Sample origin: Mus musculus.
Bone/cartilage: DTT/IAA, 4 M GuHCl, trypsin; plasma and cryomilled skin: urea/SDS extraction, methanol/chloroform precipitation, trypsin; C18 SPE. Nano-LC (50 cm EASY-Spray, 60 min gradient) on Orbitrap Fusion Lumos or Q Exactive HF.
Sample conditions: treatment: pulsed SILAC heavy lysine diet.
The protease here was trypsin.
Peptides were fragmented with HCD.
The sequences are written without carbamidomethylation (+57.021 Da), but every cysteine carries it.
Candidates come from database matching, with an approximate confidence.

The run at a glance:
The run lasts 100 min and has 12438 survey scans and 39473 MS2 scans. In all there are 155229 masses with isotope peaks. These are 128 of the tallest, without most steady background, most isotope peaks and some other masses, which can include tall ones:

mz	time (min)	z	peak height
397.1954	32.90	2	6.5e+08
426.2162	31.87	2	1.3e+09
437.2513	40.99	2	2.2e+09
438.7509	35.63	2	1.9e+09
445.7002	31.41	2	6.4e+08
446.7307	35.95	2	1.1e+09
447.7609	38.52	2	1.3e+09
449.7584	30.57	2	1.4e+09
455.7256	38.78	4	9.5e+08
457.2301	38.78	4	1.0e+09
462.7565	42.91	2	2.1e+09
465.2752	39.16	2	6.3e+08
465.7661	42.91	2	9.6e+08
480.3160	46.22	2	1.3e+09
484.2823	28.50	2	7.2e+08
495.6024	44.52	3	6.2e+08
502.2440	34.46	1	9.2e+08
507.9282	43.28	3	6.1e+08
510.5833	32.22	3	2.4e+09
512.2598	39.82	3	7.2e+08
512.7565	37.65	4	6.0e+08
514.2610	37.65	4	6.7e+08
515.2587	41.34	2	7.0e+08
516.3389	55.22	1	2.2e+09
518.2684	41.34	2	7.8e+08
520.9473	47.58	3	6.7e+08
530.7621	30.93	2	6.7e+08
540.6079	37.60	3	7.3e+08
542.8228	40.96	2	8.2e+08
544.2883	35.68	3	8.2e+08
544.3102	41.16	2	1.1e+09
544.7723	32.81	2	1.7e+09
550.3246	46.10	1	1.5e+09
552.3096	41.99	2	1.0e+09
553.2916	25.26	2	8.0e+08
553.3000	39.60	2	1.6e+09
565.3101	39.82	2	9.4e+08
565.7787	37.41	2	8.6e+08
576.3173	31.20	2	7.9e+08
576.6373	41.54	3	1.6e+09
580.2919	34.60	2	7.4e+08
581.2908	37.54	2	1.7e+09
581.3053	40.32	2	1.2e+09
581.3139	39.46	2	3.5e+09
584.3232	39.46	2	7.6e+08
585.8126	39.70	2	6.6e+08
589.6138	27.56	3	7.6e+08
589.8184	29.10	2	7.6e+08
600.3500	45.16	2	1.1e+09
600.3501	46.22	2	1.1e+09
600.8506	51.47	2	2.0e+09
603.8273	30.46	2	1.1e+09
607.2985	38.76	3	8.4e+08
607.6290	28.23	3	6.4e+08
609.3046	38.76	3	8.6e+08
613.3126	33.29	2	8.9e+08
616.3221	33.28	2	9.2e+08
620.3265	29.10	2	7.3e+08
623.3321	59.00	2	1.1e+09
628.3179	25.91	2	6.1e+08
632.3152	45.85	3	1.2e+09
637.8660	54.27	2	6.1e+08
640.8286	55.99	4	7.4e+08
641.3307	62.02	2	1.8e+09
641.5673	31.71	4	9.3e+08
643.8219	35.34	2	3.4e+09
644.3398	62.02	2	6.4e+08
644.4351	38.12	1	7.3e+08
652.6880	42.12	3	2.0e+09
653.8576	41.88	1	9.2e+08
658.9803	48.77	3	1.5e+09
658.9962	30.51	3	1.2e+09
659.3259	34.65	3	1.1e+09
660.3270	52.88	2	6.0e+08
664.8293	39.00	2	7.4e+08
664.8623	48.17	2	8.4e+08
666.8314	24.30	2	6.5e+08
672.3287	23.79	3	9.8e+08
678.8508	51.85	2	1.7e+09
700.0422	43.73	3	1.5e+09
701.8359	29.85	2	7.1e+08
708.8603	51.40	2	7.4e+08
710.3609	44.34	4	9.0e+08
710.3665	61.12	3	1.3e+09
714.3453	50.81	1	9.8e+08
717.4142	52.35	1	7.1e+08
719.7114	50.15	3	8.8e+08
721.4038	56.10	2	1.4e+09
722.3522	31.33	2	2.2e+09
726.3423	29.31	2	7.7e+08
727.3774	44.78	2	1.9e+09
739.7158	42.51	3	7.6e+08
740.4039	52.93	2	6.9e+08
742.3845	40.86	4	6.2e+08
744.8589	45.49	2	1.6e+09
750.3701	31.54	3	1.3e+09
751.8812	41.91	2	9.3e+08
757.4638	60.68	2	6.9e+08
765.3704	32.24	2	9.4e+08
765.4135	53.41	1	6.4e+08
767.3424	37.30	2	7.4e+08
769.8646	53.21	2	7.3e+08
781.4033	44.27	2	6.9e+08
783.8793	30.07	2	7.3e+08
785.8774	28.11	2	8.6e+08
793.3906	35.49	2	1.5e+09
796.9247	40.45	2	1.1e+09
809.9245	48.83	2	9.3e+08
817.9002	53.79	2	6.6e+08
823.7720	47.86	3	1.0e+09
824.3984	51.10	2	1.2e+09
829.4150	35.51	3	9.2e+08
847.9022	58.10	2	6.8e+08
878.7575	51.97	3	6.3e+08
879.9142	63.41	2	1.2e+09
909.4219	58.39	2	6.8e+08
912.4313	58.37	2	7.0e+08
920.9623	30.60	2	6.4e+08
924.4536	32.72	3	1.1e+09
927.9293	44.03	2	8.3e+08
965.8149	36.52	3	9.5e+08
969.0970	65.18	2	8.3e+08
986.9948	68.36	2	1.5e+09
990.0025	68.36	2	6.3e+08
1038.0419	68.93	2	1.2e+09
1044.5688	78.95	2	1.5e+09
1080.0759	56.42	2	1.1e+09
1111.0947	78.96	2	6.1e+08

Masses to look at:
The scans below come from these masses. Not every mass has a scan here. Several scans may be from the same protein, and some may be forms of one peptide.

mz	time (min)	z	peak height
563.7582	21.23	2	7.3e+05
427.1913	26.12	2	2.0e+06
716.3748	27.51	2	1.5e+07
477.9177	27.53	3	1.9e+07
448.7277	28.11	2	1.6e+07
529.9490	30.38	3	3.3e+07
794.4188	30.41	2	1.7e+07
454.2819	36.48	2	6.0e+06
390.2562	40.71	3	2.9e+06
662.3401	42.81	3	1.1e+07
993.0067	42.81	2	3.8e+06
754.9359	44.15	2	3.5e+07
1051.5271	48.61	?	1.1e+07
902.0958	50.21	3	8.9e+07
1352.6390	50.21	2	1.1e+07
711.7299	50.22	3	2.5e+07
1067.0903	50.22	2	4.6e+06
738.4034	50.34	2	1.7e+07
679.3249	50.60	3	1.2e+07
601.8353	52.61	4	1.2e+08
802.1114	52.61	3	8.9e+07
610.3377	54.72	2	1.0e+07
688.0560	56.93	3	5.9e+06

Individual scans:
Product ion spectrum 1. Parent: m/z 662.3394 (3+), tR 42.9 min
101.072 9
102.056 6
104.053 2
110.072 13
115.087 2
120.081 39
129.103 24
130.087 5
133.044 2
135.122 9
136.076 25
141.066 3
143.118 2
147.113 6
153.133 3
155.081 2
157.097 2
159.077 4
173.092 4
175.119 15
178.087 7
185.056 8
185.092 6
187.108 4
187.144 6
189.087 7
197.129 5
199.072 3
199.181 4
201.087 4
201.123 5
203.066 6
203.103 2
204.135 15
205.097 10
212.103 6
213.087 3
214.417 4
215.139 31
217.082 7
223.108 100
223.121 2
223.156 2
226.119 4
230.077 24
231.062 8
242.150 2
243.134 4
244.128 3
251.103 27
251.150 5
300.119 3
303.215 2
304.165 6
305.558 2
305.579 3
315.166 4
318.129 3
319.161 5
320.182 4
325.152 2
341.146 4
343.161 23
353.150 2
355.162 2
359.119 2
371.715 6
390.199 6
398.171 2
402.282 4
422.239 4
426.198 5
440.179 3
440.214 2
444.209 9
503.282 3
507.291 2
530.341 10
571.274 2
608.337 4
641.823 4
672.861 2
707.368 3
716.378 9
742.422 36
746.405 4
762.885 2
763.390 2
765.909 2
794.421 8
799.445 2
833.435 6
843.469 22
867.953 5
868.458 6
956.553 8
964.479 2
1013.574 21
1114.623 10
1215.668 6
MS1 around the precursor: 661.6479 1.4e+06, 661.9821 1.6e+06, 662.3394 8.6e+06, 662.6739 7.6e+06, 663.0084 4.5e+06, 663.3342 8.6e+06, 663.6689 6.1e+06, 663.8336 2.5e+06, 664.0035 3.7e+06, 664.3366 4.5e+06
What each peak is:
- y1, 175.119
- y2, 303.215
- y3, 402.282
- y4, 530.341
- y6, 742.422
- y6^2, 371.715
- y7, 843.469
- y7^2, 422.239
- y8, 956.553
- y9, 1013.574
- y9^2, 507.291
- y10, 1114.623
- y11, 1215.668
- y11^2, 608.337
- y12^2, 672.861
- y13^2, 716.378
- y14^2, 765.909
- y15^2, 794.421
- y16^2, 867.953
- b2, 251.103
- b3, 398.171
- y13-18^2, 707.368
- a2, 223.108
- int(GV-28), 129.103
- int(TG-18), 141.066
- int(GV), 157.097
- int(TG), 159.077
- int(PD-28), 185.092
- int(VS), 187.108
- int(LT-28), 187.144
- int(SE-28), 189.087
- int(LT-18), 197.129
- int(SE-18), 199.072
- int(TT), 203.103
- int(FG), 205.097
- int(PD), 213.087
- int(LT), 215.139
- int(SE), 217.082
- int(GVS-18), 226.119
- int(GVS), 244.128
- int(SET-18), 300.119
- int(FGV), 304.165
- int(SET), 318.129
- int(PDQ), 341.146
- int(DQV), 343.161
- int(PDQV), 440.214
- immonium Q, 101.072
- immonium E, 102.056
- immonium F, 120.081
- immonium Y, 136.076
- y16^2 iso1, 868.458
Top hit: SYFGVSETTGLTPDQVKR
Assignment confidence: 0.99

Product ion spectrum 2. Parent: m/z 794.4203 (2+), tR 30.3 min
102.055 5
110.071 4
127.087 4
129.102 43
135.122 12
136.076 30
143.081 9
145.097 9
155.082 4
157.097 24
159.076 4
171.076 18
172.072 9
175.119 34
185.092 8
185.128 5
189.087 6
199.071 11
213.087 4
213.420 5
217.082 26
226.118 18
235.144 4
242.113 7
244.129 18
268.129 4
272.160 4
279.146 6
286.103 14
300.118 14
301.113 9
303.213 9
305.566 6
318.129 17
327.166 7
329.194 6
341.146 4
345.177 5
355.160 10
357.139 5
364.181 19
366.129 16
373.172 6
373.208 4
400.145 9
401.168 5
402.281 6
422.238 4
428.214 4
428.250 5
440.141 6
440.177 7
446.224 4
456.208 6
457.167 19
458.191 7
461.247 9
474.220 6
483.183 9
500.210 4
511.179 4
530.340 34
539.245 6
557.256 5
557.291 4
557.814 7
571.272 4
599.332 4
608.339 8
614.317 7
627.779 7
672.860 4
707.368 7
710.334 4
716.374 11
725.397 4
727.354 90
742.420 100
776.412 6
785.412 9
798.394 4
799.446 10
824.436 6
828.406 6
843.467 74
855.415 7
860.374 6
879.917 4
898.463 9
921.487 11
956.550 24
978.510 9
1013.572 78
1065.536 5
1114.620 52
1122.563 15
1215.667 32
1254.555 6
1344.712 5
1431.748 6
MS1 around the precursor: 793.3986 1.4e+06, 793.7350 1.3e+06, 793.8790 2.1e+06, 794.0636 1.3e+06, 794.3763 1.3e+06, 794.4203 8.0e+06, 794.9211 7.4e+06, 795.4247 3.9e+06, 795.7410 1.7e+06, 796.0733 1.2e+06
Compared with scan 1, the neutral mass is about 397.17 Da lighter. The peaks in common include that scan's y7^2, y8, y9, y10, y11, y11^2, y12^2 and y13^2.
What each peak is:
- y1, 175.119
- y2, 303.213
- y3, 402.281
- y4, 530.340
- y6, 742.420
- y7, 843.467
- y7^2, 422.238
- y8, 956.550
- y9, 1013.572
- y10, 1114.620
- y10^2, 557.814
- y11, 1215.667
- y11^2, 608.339
- y12, 1344.712
- y12^2, 672.860
- y13, 1431.748
- y13^2, 716.374
- b2, 157.097
- b3, 244.129
- b4, 373.172
- b5, 474.220
- b14^2, 707.368
- y6-17, 725.397
- y11-18^2, 599.332
- b3-18, 226.118
- b4-18, 355.160
- b5-18, 456.208
- b6-18, 557.256
- b8-18, 727.354
- b9-18, 828.406
- a2, 129.102
- a4, 345.177
- a5, 446.224
- p-18^2, 785.412
- int(TG), 159.076
- int(PD-28), 185.092
- int(SE-28), 189.087
- int(SE-18), 199.071
- int(PD), 213.087
- int(SE), 217.082
- int(TGL), 272.160
- int(SET-18), 300.118
- int(SET), 318.129
- int(PDQ), 341.146
- int(TTGL), 373.208
- immonium E, 102.055
Top hit: GVSETTGLTPDQVKR
Assignment confidence: 0.99

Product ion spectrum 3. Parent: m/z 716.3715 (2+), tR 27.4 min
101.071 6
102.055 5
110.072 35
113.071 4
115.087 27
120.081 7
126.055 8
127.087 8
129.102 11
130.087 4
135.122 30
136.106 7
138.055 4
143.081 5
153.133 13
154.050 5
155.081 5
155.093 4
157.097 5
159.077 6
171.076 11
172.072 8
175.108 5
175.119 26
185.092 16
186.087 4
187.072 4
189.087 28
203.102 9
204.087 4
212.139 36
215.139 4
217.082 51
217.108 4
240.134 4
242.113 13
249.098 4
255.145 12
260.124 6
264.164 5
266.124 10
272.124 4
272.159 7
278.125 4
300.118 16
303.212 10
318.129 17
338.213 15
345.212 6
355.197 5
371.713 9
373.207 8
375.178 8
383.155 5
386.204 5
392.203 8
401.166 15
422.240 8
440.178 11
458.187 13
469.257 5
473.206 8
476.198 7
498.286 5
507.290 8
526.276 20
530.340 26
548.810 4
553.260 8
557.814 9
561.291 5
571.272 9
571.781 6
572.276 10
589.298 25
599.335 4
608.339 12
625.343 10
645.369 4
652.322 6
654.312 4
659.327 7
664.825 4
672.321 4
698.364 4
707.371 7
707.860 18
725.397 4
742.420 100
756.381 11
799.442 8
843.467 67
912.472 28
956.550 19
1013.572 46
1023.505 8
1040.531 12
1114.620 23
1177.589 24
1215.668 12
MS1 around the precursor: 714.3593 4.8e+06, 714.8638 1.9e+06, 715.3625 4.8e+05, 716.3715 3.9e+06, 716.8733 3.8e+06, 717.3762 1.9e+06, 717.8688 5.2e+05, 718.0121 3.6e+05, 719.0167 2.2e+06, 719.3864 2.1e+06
Relative to scan 2, the neutral mass is about 156.10 Da lighter. The peaks in common include scan 2's y7, y7^2, y8, y9, y10, y10^2, y11 and y11^2. Shifted by that mass: scan 2's b5 to 318.129 (b3 here).
What each peak is:
- y1, 175.119
- y2, 303.212
- y4, 530.340
- y5, 645.369
- y6, 742.420
- y6^2, 371.713
- y7, 843.467
- y7^2, 422.240
- y8, 956.550
- y9, 1013.572
- y9^2, 507.290
- y10, 1114.620
- y10^2, 557.814
- y11, 1215.668
- y11^2, 608.339
- b2, 217.082
- b3, 318.129
- b5, 476.198
- y6-17, 725.397
- y9-18^2, 498.286
- y10-18^2, 548.810
- y11-18^2, 599.335
- b3-18, 300.118
- b4-18, 401.166
- b5-18, 458.187
- b6-18, 571.272
- b7-18, 672.321
- a2, 189.087
- p-18^2, 707.371
- p-17^2, 707.860
- int(TG), 159.077
- int(TT-28), 175.108
- int(TT-18), 185.092
- int(TT), 203.102
- int(LT), 215.139
- int(TTG-18), 242.113
- int(TTG), 260.124
- int(TGL), 272.159
- int(TTGL), 373.207
- immonium Q, 101.071
- immonium E, 102.055
Top hit: SETTGLTPDQVKR
Assignment confidence: 0.99

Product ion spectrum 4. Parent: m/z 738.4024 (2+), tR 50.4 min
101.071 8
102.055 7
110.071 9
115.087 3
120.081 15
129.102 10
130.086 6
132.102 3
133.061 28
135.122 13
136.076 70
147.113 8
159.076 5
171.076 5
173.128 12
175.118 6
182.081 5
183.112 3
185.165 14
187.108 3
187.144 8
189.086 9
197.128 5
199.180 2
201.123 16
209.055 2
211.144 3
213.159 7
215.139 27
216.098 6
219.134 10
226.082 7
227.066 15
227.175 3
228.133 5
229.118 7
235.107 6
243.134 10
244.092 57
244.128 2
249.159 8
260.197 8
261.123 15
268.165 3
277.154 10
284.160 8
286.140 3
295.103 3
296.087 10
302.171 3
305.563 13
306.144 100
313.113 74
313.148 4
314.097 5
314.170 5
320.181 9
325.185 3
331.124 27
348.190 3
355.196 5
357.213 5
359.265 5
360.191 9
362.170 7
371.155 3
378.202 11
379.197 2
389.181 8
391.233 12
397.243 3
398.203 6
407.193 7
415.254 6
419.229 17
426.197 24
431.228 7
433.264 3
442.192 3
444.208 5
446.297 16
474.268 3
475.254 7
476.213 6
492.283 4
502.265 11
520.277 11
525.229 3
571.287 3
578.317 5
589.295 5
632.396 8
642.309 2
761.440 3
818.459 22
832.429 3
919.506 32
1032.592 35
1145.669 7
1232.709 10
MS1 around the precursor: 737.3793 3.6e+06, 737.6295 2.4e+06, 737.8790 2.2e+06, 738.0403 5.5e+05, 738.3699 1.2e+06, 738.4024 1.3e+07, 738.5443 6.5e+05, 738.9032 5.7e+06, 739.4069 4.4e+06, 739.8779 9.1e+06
What each peak is:
- y1, 147.113
- y2, 260.197
- y3, 359.265
- y4, 446.297
- y6, 632.396
- y7, 761.440
- y8, 818.459
- y9, 919.506
- y10, 1032.592
- y11, 1145.669
- y12, 1232.709
- b2, 244.092
- b3, 331.124
- b4, 444.208
- y1-18, 129.102
- y1-17, 130.086
- b2-18, 226.082
- b2-17, 227.066
- b3-18, 313.113
- b3-17, 314.097
- b4-18, 426.197
- a2, 216.098
- int(SILT), 415.254
- immonium Q, 101.071
- immonium E, 102.055
Top hit: DQSILTGESVSVIK
Assignment confidence: 0.99

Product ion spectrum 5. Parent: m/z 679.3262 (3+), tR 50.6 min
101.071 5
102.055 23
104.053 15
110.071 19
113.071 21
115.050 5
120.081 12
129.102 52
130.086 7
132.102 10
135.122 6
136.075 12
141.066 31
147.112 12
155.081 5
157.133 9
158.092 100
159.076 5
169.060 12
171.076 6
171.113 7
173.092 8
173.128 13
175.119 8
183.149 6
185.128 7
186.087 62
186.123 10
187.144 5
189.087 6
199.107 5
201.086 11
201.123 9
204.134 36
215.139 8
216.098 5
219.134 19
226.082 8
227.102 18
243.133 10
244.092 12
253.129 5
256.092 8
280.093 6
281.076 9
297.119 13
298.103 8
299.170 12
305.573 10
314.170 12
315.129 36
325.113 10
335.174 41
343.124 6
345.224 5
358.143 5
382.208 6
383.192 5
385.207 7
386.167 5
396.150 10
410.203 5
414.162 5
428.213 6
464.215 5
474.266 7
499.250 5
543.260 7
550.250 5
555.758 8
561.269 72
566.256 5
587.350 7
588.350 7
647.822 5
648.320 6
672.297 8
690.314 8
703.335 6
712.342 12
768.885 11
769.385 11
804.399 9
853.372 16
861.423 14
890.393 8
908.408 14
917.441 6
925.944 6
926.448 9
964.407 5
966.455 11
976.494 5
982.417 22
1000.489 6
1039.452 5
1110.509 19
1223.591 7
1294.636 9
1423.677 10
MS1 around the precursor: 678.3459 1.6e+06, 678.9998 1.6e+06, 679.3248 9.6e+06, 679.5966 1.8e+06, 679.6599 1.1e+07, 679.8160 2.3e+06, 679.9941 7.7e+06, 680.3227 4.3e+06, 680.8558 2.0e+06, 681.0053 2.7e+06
What each peak is:
- y1, 147.112
- y2, 204.134
- y3, 335.174
- y4, 464.215
- y5, 561.269
- y6, 690.314
- y7, 853.372
- y8, 982.417
- y9, 1110.509
- y9^2, 555.758
- y10, 1223.591
- y11, 1294.636
- y11^2, 647.822
- y12, 1423.677
- y12^2, 712.342
- y13^2, 768.885
- y14^2, 804.399
- y15^2, 861.423
- y16^2, 925.944
- b2, 186.087
- b3, 315.129
- b9, 926.448
- y1-18, 129.102
- y1-17, 130.086
- y2-18, 186.123
- y5-18, 543.260
- y6-18, 672.297
- y8-18, 964.407
- y12-18^2, 703.335
- y16-17^2, 917.441
- b2-17, 169.060
- b3-18, 297.119
- b3-17, 298.103
- b16-17^2, 908.408
- a2, 158.092
- int(AI-28), 157.133
- int(AE-28), 173.092
- int(AI), 185.128
- int(EP-28), 199.107
- int(AE), 201.086
- int(IE-28), 215.139
- int(EN-28), 216.098
- int(EN-18), 226.082
- int(EP), 227.102
- int(IE), 243.133
- int(EN), 244.092
- int(NAI), 299.170
- int(AIE), 314.170
- int(PEM), 358.143
- int(AIEA), 385.207
- int(AENA), 386.167
- int(ENAI), 428.213
- int(KEYE), 550.250
- immonium E, 102.055
- immonium M, 104.053
- immonium Y, 136.075
- y11^2 iso1, 648.320
- y13^2 iso1, 769.385
Top hit: NAENAIEALKEYEPEMGK
Assignment confidence: 0.99

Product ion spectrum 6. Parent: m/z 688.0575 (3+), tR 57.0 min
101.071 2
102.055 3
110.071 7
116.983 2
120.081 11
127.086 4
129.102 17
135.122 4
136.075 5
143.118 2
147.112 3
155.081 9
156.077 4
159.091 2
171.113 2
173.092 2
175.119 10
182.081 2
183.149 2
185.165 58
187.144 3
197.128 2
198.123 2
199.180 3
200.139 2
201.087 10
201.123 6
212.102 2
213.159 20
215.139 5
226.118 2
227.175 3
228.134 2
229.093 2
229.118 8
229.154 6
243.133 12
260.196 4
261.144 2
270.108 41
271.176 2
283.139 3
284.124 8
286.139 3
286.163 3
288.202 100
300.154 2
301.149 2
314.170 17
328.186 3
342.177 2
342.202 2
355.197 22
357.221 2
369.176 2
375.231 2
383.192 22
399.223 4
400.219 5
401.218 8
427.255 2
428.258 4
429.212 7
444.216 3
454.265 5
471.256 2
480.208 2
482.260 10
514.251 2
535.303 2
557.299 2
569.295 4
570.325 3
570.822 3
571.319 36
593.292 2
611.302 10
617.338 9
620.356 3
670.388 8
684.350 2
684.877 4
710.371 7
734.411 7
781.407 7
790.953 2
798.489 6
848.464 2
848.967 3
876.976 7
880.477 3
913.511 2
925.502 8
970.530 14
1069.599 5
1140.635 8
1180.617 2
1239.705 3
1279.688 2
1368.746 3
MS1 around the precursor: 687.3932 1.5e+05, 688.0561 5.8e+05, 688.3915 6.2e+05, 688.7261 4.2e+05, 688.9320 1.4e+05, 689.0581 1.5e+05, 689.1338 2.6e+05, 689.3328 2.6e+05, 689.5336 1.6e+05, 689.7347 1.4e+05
What each peak is:
- y1, 175.119
- y2, 288.202
- y5, 571.319
- y5^2, 286.163
- y6, 670.388
- y7, 798.489
- y8, 913.511
- y9, 970.530
- y10, 1069.599
- y10^2, 535.303
- y11, 1140.635
- y11^2, 570.822
- y12, 1239.705
- y12^2, 620.356
- y13, 1368.746
- y13^2, 684.877
- y14^2, 734.411
- y15^2, 790.953
- y16^2, 848.464
- y17^2, 876.976
- y18^2, 925.502
- y18^3, 617.338
- b2, 213.159
- b5, 482.260
- y2-17, 271.176
- a2, 185.165
- a5, 454.265
- int(PG-28), 127.086
- int(VA-28), 143.118
- int(PG), 155.081
- int(VA), 171.113
- int(VP), 197.128
- int(DI-28), 201.123
- int(AVG), 228.134
- int(DI), 229.118
- int(PGD), 270.108
- int(PAD), 284.124
- int(GDI), 286.139
- int(EVA), 300.154
- int(GDK), 301.149
- int(DIV), 328.186
- int(IVE), 342.202
- int(VPGD), 369.176
- int(PGDI), 383.192
- int(VEVA), 399.223
- int(VGDK), 400.219
- int(PGDIVE), 611.302
- immonium E, 102.055
- y16^2 iso1, 848.967
Top hit: IVPGDIVEVAVGDKVPADIR
Assignment confidence: 0.50
Could also be: IVPGDIVEVAVGDKVPADLR - 0.50
I/L variants: identical fragment masses.

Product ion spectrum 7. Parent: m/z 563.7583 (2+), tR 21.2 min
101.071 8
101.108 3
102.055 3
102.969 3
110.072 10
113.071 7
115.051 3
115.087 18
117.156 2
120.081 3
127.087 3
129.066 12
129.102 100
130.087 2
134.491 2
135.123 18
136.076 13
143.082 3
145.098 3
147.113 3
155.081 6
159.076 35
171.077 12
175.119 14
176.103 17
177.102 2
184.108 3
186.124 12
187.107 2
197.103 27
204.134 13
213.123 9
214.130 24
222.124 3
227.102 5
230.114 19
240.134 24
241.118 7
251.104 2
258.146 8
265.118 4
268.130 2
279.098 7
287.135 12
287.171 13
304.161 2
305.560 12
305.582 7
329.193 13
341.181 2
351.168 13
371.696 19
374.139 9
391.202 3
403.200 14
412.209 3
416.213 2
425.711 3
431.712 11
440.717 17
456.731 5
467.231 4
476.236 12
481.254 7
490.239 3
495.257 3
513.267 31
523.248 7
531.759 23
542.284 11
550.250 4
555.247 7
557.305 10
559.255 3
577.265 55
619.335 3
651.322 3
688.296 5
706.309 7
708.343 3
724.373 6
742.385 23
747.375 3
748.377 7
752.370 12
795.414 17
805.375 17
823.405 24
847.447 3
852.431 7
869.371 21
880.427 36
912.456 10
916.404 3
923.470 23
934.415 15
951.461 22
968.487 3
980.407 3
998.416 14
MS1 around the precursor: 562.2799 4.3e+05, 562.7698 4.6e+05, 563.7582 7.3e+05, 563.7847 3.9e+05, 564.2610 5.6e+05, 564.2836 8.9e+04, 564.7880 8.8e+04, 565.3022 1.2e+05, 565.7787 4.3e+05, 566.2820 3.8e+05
What each peak is:
- y1, 147.113
- y2, 204.134
- y3, 351.168
- y5, 577.265
- y6, 706.309
- y7, 869.371
- y8, 998.416
- b2, 258.146
- b4, 550.250
- b8, 980.407
- y1-18, 129.102
- y1-17, 130.087
- y2-18, 186.124
- y2-17, 187.107
- y3-64, 287.171
- y4-64, 416.213
- y5-64, 513.267
- y5-18, 559.255
- y6-18, 688.296
- y7-64, 805.375
- y8-64, 934.415
- b2-18, 240.134
- b2-17, 241.118
- b3-18, 403.200
- b8-64, 916.404
- a1, 101.108
- p-64^2, 531.759
- p-17^2, 555.247
- immonium E, 102.055
- immonium Y, 136.076
Top hit: KEYEPEM(+15.99)GK
Assignment confidence: 0.95

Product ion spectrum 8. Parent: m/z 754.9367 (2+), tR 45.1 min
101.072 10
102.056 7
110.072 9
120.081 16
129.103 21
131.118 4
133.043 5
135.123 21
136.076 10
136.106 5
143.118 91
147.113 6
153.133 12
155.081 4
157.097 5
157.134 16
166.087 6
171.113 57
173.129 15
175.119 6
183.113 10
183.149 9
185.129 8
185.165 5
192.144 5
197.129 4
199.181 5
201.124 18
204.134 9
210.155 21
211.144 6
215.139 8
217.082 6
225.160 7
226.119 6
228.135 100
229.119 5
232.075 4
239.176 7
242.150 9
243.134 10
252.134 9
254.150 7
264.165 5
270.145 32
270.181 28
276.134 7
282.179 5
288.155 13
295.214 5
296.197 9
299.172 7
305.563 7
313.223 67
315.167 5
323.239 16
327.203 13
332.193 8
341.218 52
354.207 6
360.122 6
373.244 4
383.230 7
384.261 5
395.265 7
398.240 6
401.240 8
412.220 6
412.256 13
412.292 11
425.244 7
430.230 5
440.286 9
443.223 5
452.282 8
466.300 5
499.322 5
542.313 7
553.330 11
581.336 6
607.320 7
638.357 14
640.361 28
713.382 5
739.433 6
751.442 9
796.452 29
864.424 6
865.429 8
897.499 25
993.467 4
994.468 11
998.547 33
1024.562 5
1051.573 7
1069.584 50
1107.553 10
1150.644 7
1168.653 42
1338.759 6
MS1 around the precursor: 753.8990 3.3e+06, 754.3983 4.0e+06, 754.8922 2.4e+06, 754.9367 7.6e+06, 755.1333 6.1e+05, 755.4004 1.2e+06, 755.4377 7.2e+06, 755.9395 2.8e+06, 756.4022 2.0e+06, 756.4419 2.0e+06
What each peak is:
- y1, 153.133
- y2, 210.155
- y3, 323.239
- y4, 452.282
- y5, 553.330
- y6, 640.361
- y7, 739.433
- y8, 796.452
- y9, 897.499
- y10, 998.547
- y11, 1069.584
- y12, 1168.653
- y14, 1338.759
- b2, 171.113
- b3, 228.135
- b4, 341.218
- b5, 440.286
- y1-18, 135.123
- y1-17, 136.106
- y2-18, 192.144
- y11-18, 1051.573
- y12-18, 1150.644
- a2, 143.118
- a4, 313.223
- a5, 412.292
- int(VG-28), 129.103
- int(VG), 157.097
- int(EI-28), 215.139
- int(EI), 243.134
- int(VST-18), 270.145
- int(VGI), 270.181
- int(VST), 288.155
- immonium E, 102.056
Top hit: AVGIVATTGVSTEIGK(+6.02)
Assignment confidence: 0.99

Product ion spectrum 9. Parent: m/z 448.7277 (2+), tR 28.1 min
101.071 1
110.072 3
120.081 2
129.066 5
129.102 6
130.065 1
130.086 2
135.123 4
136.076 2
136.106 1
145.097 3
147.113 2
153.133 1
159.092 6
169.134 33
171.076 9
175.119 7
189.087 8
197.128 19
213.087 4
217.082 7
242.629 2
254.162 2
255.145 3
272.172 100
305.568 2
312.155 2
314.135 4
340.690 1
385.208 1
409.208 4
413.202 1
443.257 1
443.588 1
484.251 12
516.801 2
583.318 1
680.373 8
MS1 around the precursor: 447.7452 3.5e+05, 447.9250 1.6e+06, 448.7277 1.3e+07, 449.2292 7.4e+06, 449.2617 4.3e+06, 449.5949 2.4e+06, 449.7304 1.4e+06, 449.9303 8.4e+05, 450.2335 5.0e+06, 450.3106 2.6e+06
What each peak is:
- y1, 175.119
- y2, 272.172
- y4, 484.251
- y4^2, 242.629
- y5, 583.318
- y6, 680.373
- y6^2, 340.690
- b2, 217.082
- b3, 314.135
- b4, 413.202
- y2-18, 254.162
- y2-17, 255.145
- a2, 189.087
- a4, 385.208
- int(PV-28), 169.134
- int(PV), 197.128
- int(DP), 213.087
- int(DPV), 312.155
- int(DPVP), 409.208
Top hit: TDPVPDPR
Assignment confidence: 0.98

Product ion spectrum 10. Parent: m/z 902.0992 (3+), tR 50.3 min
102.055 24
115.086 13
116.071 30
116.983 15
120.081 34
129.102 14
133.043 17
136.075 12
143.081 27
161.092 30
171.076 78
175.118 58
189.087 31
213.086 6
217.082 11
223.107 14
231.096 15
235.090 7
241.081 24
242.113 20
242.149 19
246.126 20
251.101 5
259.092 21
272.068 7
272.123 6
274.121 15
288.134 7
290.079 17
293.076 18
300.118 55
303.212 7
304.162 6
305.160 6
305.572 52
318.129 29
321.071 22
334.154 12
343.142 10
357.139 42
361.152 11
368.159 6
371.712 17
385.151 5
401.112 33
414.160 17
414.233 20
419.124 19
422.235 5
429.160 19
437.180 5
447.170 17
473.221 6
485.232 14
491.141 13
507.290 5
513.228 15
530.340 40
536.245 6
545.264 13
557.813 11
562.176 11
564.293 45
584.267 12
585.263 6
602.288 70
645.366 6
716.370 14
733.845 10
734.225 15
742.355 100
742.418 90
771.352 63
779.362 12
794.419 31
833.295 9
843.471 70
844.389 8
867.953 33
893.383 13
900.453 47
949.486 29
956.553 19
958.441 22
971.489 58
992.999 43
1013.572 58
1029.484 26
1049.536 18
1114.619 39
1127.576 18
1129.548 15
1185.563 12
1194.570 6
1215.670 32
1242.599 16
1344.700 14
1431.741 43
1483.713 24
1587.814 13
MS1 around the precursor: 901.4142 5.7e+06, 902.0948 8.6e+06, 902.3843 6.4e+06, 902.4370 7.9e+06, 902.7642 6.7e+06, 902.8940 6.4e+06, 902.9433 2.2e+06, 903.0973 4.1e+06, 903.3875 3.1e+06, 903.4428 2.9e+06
Against scan 1, the neutral mass is about 719.28 Da heavier. Shared peaks include scan 1's y8, y9, y9^2, y10, y11, y13^2, y15^2 and y16^2.
What each peak is:
- y1, 175.118
- y2, 303.212
- y4, 530.340
- y5, 645.366
- y6, 742.418
- y6^2, 371.712
- y7, 843.471
- y7^2, 422.235
- y8, 956.553
- y9, 1013.572
- y9^2, 507.290
- y10, 1114.619
- y10^2, 557.813
- y11, 1215.670
- y12, 1344.700
- y13, 1431.741
- y13^2, 716.370
- y15, 1587.814
- y15^2, 794.419
- y16^2, 867.953
- y17^2, 949.486
- y18^2, 992.999
- y19^2, 1049.536
- y20^2, 1129.548
- b2, 189.087
- b3, 318.129
- b4, 447.170
- y21-17^2, 1185.563
- b2-18, 171.076
- b3-18, 300.118
- b4-18, 429.160
- a2, 161.092
- int(PD), 213.086
- int(SE), 217.082
- int(SY-28), 223.107
- int(TE), 231.096
- int(EE-18), 241.081
- int(CL-28), 246.126
- int(SY), 251.101
- int(EE), 259.092
- int(EC-18), 272.068
- int(CL), 274.121
- int(EC), 290.079
- int(FGV), 304.162
- int(CLS-18), 343.142
- int(CLS), 361.152
- int(YFG), 368.159
- int(EEC-18), 401.112
- int(EEC), 419.124
- immonium E, 102.055
- immonium F, 120.081
- immonium C(cam), 133.043
- immonium Y, 136.075
Top hit: STEECLSYFGVSETTGLTPDQVKR
Assignment confidence: 0.99

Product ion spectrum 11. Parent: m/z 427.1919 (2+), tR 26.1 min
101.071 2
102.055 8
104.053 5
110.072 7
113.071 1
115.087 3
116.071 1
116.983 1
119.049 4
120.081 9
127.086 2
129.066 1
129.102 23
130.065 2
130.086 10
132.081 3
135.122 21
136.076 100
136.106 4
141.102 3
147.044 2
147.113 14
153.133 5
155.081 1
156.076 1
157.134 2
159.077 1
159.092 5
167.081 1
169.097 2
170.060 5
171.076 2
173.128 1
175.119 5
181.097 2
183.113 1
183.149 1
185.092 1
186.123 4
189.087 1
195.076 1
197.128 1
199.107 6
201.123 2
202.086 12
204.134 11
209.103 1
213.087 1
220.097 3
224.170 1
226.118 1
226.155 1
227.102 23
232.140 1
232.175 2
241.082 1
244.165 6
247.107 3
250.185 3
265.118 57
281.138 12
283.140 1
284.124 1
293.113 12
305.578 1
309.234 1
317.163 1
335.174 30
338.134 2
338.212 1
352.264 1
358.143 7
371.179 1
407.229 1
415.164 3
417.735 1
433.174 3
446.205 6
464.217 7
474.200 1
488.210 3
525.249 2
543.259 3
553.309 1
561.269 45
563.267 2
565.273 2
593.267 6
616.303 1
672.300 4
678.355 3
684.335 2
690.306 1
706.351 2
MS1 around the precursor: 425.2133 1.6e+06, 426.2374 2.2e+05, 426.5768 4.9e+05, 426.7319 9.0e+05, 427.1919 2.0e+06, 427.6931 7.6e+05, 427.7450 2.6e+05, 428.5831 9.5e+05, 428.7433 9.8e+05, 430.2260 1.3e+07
Against scan 5, the neutral mass is about 1182.59 Da lighter. Recurring here: scan 5's y1, y2, y3, y4, y5 and y6.
What each peak is:
- y1, 147.113
- y2, 204.134
- y3, 335.174
- y4, 464.217
- y5, 561.269
- y5^2, 281.138
- y6, 690.306
- b2, 293.113
- y1-18, 129.102
- y1-17, 130.086
- y2-18, 186.123
- y3-18, 317.163
- y4-18, 446.205
- y5-18, 543.259
- y6-18, 672.300
- a2, 265.118
- int(EP-28), 199.107
- int(EP), 227.102
- int(PEM), 358.143
- int(PEMG), 415.164
- immonium E, 102.055
- immonium M, 104.053
- immonium Y, 136.076
Top hit: YEPEMGK
Assignment confidence: 0.99

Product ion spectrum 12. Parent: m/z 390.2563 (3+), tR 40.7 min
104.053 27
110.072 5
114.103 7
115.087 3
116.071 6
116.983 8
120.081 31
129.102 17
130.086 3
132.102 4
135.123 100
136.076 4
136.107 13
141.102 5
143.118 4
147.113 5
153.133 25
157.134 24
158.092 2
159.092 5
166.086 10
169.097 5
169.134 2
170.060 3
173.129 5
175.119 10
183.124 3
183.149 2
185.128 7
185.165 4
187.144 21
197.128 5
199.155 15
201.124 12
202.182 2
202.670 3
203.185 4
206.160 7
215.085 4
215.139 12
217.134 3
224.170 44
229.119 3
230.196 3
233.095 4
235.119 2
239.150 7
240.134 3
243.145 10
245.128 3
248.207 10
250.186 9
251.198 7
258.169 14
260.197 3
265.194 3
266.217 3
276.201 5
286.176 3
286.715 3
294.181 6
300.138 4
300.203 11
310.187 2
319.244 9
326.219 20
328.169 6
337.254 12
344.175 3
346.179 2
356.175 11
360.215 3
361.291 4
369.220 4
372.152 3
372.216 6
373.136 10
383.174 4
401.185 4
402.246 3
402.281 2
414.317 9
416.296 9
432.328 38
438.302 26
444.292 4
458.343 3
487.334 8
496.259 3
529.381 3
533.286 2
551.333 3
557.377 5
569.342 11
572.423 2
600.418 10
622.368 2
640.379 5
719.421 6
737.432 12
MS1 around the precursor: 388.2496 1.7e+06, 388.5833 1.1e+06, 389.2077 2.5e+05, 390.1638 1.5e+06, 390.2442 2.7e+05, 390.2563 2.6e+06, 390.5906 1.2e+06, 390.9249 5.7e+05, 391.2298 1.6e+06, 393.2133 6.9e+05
What each peak is:
- y1, 153.133
- y2, 224.170
- y3, 337.254
- y4, 438.302
- y5, 569.342
- y6, 640.379
- y7, 737.432
- y7^2, 369.220
- b2, 185.128
- b3, 319.244
- b4, 432.328
- b5, 529.381
- b5^2, 265.194
- b6, 600.418
- y1-18, 135.123
- y1-17, 136.107
- y2-18, 206.160
- y5-18, 551.333
- y6-18, 622.368
- y7-18, 719.421
- y7-18^2, 360.215
- b4-18, 414.317
- a2, 157.134
- a6, 572.423
- int(TIA), 286.176
- int(PAM), 300.138
- int(MTI-18), 328.169
- int(MTI), 346.179
- int(LK(+6.02)I), 361.291
- int(PAMT), 401.185
- int(K(+6.02)IPA), 416.296
- int(LK(+6.02)IP), 458.343
- immonium M, 104.053
Top hit: ALK(+6.02)IPAMTIAK(+6.02)
Assignment confidence: 0.99

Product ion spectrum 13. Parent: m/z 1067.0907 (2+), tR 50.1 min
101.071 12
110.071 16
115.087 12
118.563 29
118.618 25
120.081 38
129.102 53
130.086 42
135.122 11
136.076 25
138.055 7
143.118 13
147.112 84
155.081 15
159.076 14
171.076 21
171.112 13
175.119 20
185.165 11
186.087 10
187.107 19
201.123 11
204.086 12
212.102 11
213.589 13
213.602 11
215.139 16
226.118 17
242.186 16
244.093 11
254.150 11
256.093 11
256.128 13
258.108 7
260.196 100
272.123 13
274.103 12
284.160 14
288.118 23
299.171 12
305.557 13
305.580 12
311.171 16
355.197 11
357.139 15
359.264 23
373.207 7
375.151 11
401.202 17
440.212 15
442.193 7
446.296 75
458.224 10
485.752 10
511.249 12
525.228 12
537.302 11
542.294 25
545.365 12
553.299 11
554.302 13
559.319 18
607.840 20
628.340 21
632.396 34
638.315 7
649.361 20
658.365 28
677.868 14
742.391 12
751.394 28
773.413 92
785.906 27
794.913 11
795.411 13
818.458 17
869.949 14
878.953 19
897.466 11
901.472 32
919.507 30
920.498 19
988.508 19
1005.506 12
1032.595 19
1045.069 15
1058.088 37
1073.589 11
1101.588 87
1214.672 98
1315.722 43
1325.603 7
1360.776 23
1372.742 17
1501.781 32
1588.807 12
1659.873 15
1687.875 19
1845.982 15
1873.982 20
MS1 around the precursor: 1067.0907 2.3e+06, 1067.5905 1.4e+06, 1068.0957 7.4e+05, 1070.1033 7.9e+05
Relative to scan 4, the neutral mass is about 657.38 Da heavier. The peaks in common include that scan's y1, y2, y3, y4, y6, y8, y9 and y10. Shifted by that mass: scan 4's b2 to 901.472 (b8 here), b3 to 988.508 (b9 here), b4 to 1101.588 (b10 here).
What each peak is:
- y1, 147.112
- y2, 260.196
- y3, 359.264
- y4, 446.296
- y5, 545.365
- y6, 632.396
- y8, 818.458
- y9, 919.507
- y10, 1032.595
- y13, 1360.776
- b5, 559.319
- b7, 773.413
- b8, 901.472
- b9, 988.508
- b10, 1101.588
- b11, 1214.672
- b11^2, 607.840
- b12, 1315.722
- b12^2, 658.365
- b13, 1372.742
- b14, 1501.781
- b14^2, 751.394
- b15, 1588.807
- b15^2, 794.913
- b16, 1687.875
- b18, 1873.982
- y1-18, 129.102
- y1-17, 130.086
- y2-18, 242.186
- b2-18, 171.076
- b3-18, 272.123
- b5-17, 542.294
- b12-18^2, 649.361
- b13-18^2, 677.868
- b14-18^2, 742.391
- b15-18^2, 785.906
- b17-18^2, 878.953
- a10, 1073.589
- a18, 1845.982
- p-18^2, 1058.088
- int(TG), 159.076
- int(SV), 187.107
- int(SI), 201.123
- int(TL), 215.139
- int(DQ), 244.093
- int(GES-18), 256.093
- int(GES), 274.103
- int(TGE), 288.118
- int(SVSV), 373.207
- int(TGES), 375.151
- int(LTGE), 401.202
- immonium Q, 101.071
- b15^2 iso1, 795.411
Top hit: STTLRVDQSILTGESVSVIK
Assignment confidence: 0.99

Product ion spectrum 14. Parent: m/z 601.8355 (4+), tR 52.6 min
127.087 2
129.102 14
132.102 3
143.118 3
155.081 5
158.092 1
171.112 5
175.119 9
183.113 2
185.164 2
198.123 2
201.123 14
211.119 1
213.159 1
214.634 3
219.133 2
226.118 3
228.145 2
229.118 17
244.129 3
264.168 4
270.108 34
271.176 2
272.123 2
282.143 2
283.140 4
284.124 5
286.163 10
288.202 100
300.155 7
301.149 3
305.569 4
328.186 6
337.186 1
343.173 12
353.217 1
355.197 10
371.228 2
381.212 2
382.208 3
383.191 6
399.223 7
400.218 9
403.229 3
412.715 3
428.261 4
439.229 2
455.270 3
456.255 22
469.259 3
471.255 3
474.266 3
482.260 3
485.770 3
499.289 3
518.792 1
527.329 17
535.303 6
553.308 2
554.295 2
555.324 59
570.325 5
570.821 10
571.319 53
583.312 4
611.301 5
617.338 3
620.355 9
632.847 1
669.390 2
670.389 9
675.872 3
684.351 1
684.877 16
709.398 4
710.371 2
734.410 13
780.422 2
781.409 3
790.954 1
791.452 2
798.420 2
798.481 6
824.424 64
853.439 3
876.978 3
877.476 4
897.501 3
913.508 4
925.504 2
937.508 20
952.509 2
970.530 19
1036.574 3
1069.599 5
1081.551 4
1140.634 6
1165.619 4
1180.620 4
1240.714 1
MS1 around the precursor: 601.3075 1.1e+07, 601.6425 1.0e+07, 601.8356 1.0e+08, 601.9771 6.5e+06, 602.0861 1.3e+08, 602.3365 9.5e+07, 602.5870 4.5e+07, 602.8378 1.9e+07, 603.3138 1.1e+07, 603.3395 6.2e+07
What each peak is:
- y1, 175.119
- y2, 288.202
- y3, 403.229
- y4, 474.266
- y5, 571.319
- y5^2, 286.163
- y6, 670.389
- y7, 798.481
- y8, 913.508
- y9, 970.530
- y9^2, 485.770
- y10, 1069.599
- y10^2, 535.303
- y11, 1140.634
- y11^2, 570.821
- y12^2, 620.355
- y13^2, 684.877
- y14^2, 734.410
- y15^2, 790.954
- y17^2, 876.978
- y18^2, 925.504
- y18^3, 617.338
- b2, 228.145
- b3, 343.173
- b4, 456.255
- b5, 555.324
- b7, 709.398
- b8, 824.424
- b8^2, 412.715
- b9, 937.508
- b9^2, 469.259
- b10, 1036.574
- b10^2, 518.792
- b11, 1165.619
- b11^2, 583.312
- b12^2, 632.847
- y1-17, 158.092
- y2-17, 271.176
- y5-18, 553.308
- y5-17, 554.295
- y13-18^2, 675.872
- b2-17, 211.119
- b4-17, 439.229
- a4, 428.261
- a5, 527.329
- int(PG-28), 127.087
- int(VA-28), 143.118
- int(PG), 155.081
- int(VA), 171.112
- int(IV-28), 185.164
- int(DI-28), 201.123
- int(IV), 213.159
- int(DI), 229.118
- int(DK), 244.129
- int(PGD), 270.108
- int(VGD), 272.123
- int(EVA-18), 282.143
- int(PAD), 284.124
- int(EVA), 300.155
- int(GDK), 301.149
- int(DIV), 328.186
- int(PGDI), 383.191
- int(VEVA), 399.223
- int(VGDK), 400.218
- int(PGDIV), 482.260
- int(PGDIVE), 611.301
- y15^2 iso1, 791.452
- y17^2 iso1, 877.476
Top hit: ARDIVPGDIVEVAVGDKVPADIR
Assignment confidence: 0.70
Could also be: ARDIVPGDIVEVAVGDKVPADLR - 0.30
I/L variants: identical fragment masses.

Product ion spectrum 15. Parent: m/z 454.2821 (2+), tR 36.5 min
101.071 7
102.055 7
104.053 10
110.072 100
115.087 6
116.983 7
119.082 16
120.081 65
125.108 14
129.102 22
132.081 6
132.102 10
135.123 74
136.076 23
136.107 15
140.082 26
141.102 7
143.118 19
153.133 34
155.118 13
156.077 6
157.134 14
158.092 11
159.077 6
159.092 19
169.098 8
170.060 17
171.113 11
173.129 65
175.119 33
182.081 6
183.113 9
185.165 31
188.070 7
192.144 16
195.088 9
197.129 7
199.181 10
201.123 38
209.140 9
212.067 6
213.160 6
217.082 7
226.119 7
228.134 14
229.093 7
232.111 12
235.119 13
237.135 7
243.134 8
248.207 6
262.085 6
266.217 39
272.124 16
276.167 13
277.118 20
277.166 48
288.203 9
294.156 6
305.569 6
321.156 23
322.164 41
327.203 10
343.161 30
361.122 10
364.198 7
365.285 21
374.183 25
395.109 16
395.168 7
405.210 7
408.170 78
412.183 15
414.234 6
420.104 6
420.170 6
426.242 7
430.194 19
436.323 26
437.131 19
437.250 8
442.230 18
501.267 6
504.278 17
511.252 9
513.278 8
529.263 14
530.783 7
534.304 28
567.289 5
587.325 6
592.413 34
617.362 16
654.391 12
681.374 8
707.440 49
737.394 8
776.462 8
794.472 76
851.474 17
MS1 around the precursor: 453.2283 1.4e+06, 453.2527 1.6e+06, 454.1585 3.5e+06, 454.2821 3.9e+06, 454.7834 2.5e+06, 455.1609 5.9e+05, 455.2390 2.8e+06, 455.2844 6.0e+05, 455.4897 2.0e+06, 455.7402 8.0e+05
What each peak is:
- y1, 153.133
- y2, 266.217
- y3, 365.285
- y4, 436.323
- y6, 592.413
- y7, 707.440
- y8, 794.472
- b2, 201.123
- y1-18, 135.123
- y1-17, 136.107
- y2-18, 248.207
- y8-18, 776.462
- b2-18, 183.113
- a2, 173.129
- int(GVA), 228.134
- int(DGV), 272.124
- int(GVAV), 327.203
- int(DGVA), 343.161
Top hit: LSDGVAVLK(+6.02)
Assignment confidence: 0.99

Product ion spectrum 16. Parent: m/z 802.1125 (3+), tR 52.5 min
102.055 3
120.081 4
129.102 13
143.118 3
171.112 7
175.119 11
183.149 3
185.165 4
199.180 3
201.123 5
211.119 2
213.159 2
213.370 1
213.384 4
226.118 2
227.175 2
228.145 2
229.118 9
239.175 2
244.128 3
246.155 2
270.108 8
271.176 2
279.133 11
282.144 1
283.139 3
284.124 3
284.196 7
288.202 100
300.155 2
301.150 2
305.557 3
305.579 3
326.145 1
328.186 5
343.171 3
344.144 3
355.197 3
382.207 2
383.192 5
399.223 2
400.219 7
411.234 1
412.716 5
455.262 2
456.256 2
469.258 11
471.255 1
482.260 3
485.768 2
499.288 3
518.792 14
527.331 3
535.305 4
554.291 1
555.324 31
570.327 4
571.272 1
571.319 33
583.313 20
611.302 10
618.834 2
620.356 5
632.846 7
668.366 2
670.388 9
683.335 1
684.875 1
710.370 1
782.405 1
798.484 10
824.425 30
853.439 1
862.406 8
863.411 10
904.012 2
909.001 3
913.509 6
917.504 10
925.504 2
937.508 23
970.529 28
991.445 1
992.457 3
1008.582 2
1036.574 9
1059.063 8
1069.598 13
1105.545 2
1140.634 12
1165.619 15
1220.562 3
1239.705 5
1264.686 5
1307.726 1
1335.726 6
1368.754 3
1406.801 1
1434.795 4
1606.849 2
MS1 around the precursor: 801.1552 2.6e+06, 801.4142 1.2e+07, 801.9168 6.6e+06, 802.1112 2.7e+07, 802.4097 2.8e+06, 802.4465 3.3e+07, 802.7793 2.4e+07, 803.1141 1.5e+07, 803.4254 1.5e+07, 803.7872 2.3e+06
What each peak is:
- y1, 175.119
- y2, 288.202
- y5, 571.319
- y6, 670.388
- y7, 798.484
- y8, 913.509
- y9, 970.529
- y9^2, 485.768
- y10, 1069.598
- y10^2, 535.305
- y11, 1140.634
- y12, 1239.705
- y12^2, 620.356
- y13, 1368.754
- y13^2, 684.875
- y18^2, 925.504
- b2, 228.145
- b3, 343.171
- b4, 456.256
- b5, 555.324
- b8, 824.425
- b8^2, 412.716
- b9, 937.508
- b9^2, 469.258
- b10, 1036.574
- b10^2, 518.792
- b11, 1165.619
- b11^2, 583.313
- b12, 1264.686
- b12^2, 632.846
- b13, 1335.726
- b13^2, 668.366
- b14, 1434.795
- b16, 1606.849
- b18^2, 917.504
- b21^2, 1059.063
- y2-17, 271.176
- y5-17, 554.291
- b2-17, 211.119
- b3-17, 326.145
- b18-17^2, 909.001
- a5, 527.331
- a10, 1008.582
- a13, 1307.726
- a14, 1406.801
- int(VA-28), 143.118
- int(VA), 171.112
- int(IV-28), 185.165
- int(DI-28), 201.123
- int(IV), 213.159
- int(DI), 229.118
- int(DK), 244.128
- int(PGD), 270.108
- int(EVA-18), 282.144
- int(PAD), 284.124
- int(EVA), 300.155
- int(GDK), 301.150
- int(DIV), 328.186
- int(PGDI), 383.192
- int(VEVA), 399.223
- int(VGDK), 400.219
- int(PGDIV), 482.260
- int(PGDIVE), 611.302
- immonium E, 102.055
Top hit: ARDIVPGDIVEVAVGDKVPADIR
Assignment confidence: 0.70
Could also be: ARDIVPGDIVEVAVGDKVPADLR - 0.30
I/L variants: identical fragment masses.

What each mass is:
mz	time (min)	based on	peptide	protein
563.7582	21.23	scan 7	KEYEPEM(+15.99)GK	Atp2a1 (or a close relative)
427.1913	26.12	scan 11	YEPEMGK	Atp2a1 (or a close relative)
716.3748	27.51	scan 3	SETTGLTPDQVKR	Atp2a1
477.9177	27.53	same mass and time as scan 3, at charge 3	SETTGLTPDQVKR	Atp2a1
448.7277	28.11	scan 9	TDPVPDPR	Atp2a1 (or a close relative)
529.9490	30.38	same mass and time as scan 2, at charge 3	GVSETTGLTPDQVKR	Atp2a1
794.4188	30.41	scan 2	GVSETTGLTPDQVKR	Atp2a1
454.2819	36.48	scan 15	LSDGVAVLK(+6.02)	Hspd1
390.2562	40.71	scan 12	ALK(+6.02)IPAMTIAK(+6.02)	Hspd1
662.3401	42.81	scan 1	SYFGVSETTGLTPDQVKR	Atp2a1
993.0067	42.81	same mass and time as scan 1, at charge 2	SYFGVSETTGLTPDQVKR	Atp2a1
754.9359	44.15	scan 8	AVGIVATTGVSTEIGK(+6.02)	Atp2a1
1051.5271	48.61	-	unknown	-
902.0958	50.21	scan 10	STEECLSYFGVSETTGLTPDQVKR	Atp2a1
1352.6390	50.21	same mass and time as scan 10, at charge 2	STEECLSYFGVSETTGLTPDQVKR	Atp2a1
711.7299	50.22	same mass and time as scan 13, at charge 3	STTLRVDQSILTGESVSVIK	Atp2a1 (or a close relative)
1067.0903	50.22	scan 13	STTLRVDQSILTGESVSVIK	Atp2a1 (or a close relative)
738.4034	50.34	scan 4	DQSILTGESVSVIK	Atp2a1 (or a close relative)
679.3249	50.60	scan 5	NAENAIEALKEYEPEMGK	Atp2a1 (or a close relative)
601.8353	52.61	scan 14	ARDIVPGDIVEVAVGDKVPADIR (I or L uncertain)	Atp2a1 (or a close relative)
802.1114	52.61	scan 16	ARDIVPGDIVEVAVGDKVPADIR (I or L uncertain)	Atp2a1 (or a close relative)
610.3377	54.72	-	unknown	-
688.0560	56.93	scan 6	IVPGDIVEVAVGDKVPADIR (I or L uncertain)	Atp2a1 (or a close relative)

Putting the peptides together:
- Scans 1, 2, 3, 4, 5, 6, 7, 8, 9, 10, 11, 13, 14 and 16: 13 peptides of Sarcoplasmic/endoplasmic reticulum calcium ATPase 1 (Atp2a1, Q8R429). These scans cover residues 8-31, 111-128, 142-164, 170-189, 191-198 and 219-234 of its 994 residues. 8 of the peptides could also come from a close relative.
- Scans 12 and 15: 2 peptides of 60 kDa heat shock protein, mitochondrial (Hspd1, P63038). These scans cover residues 397-405 and 471-481 of its 573 residues.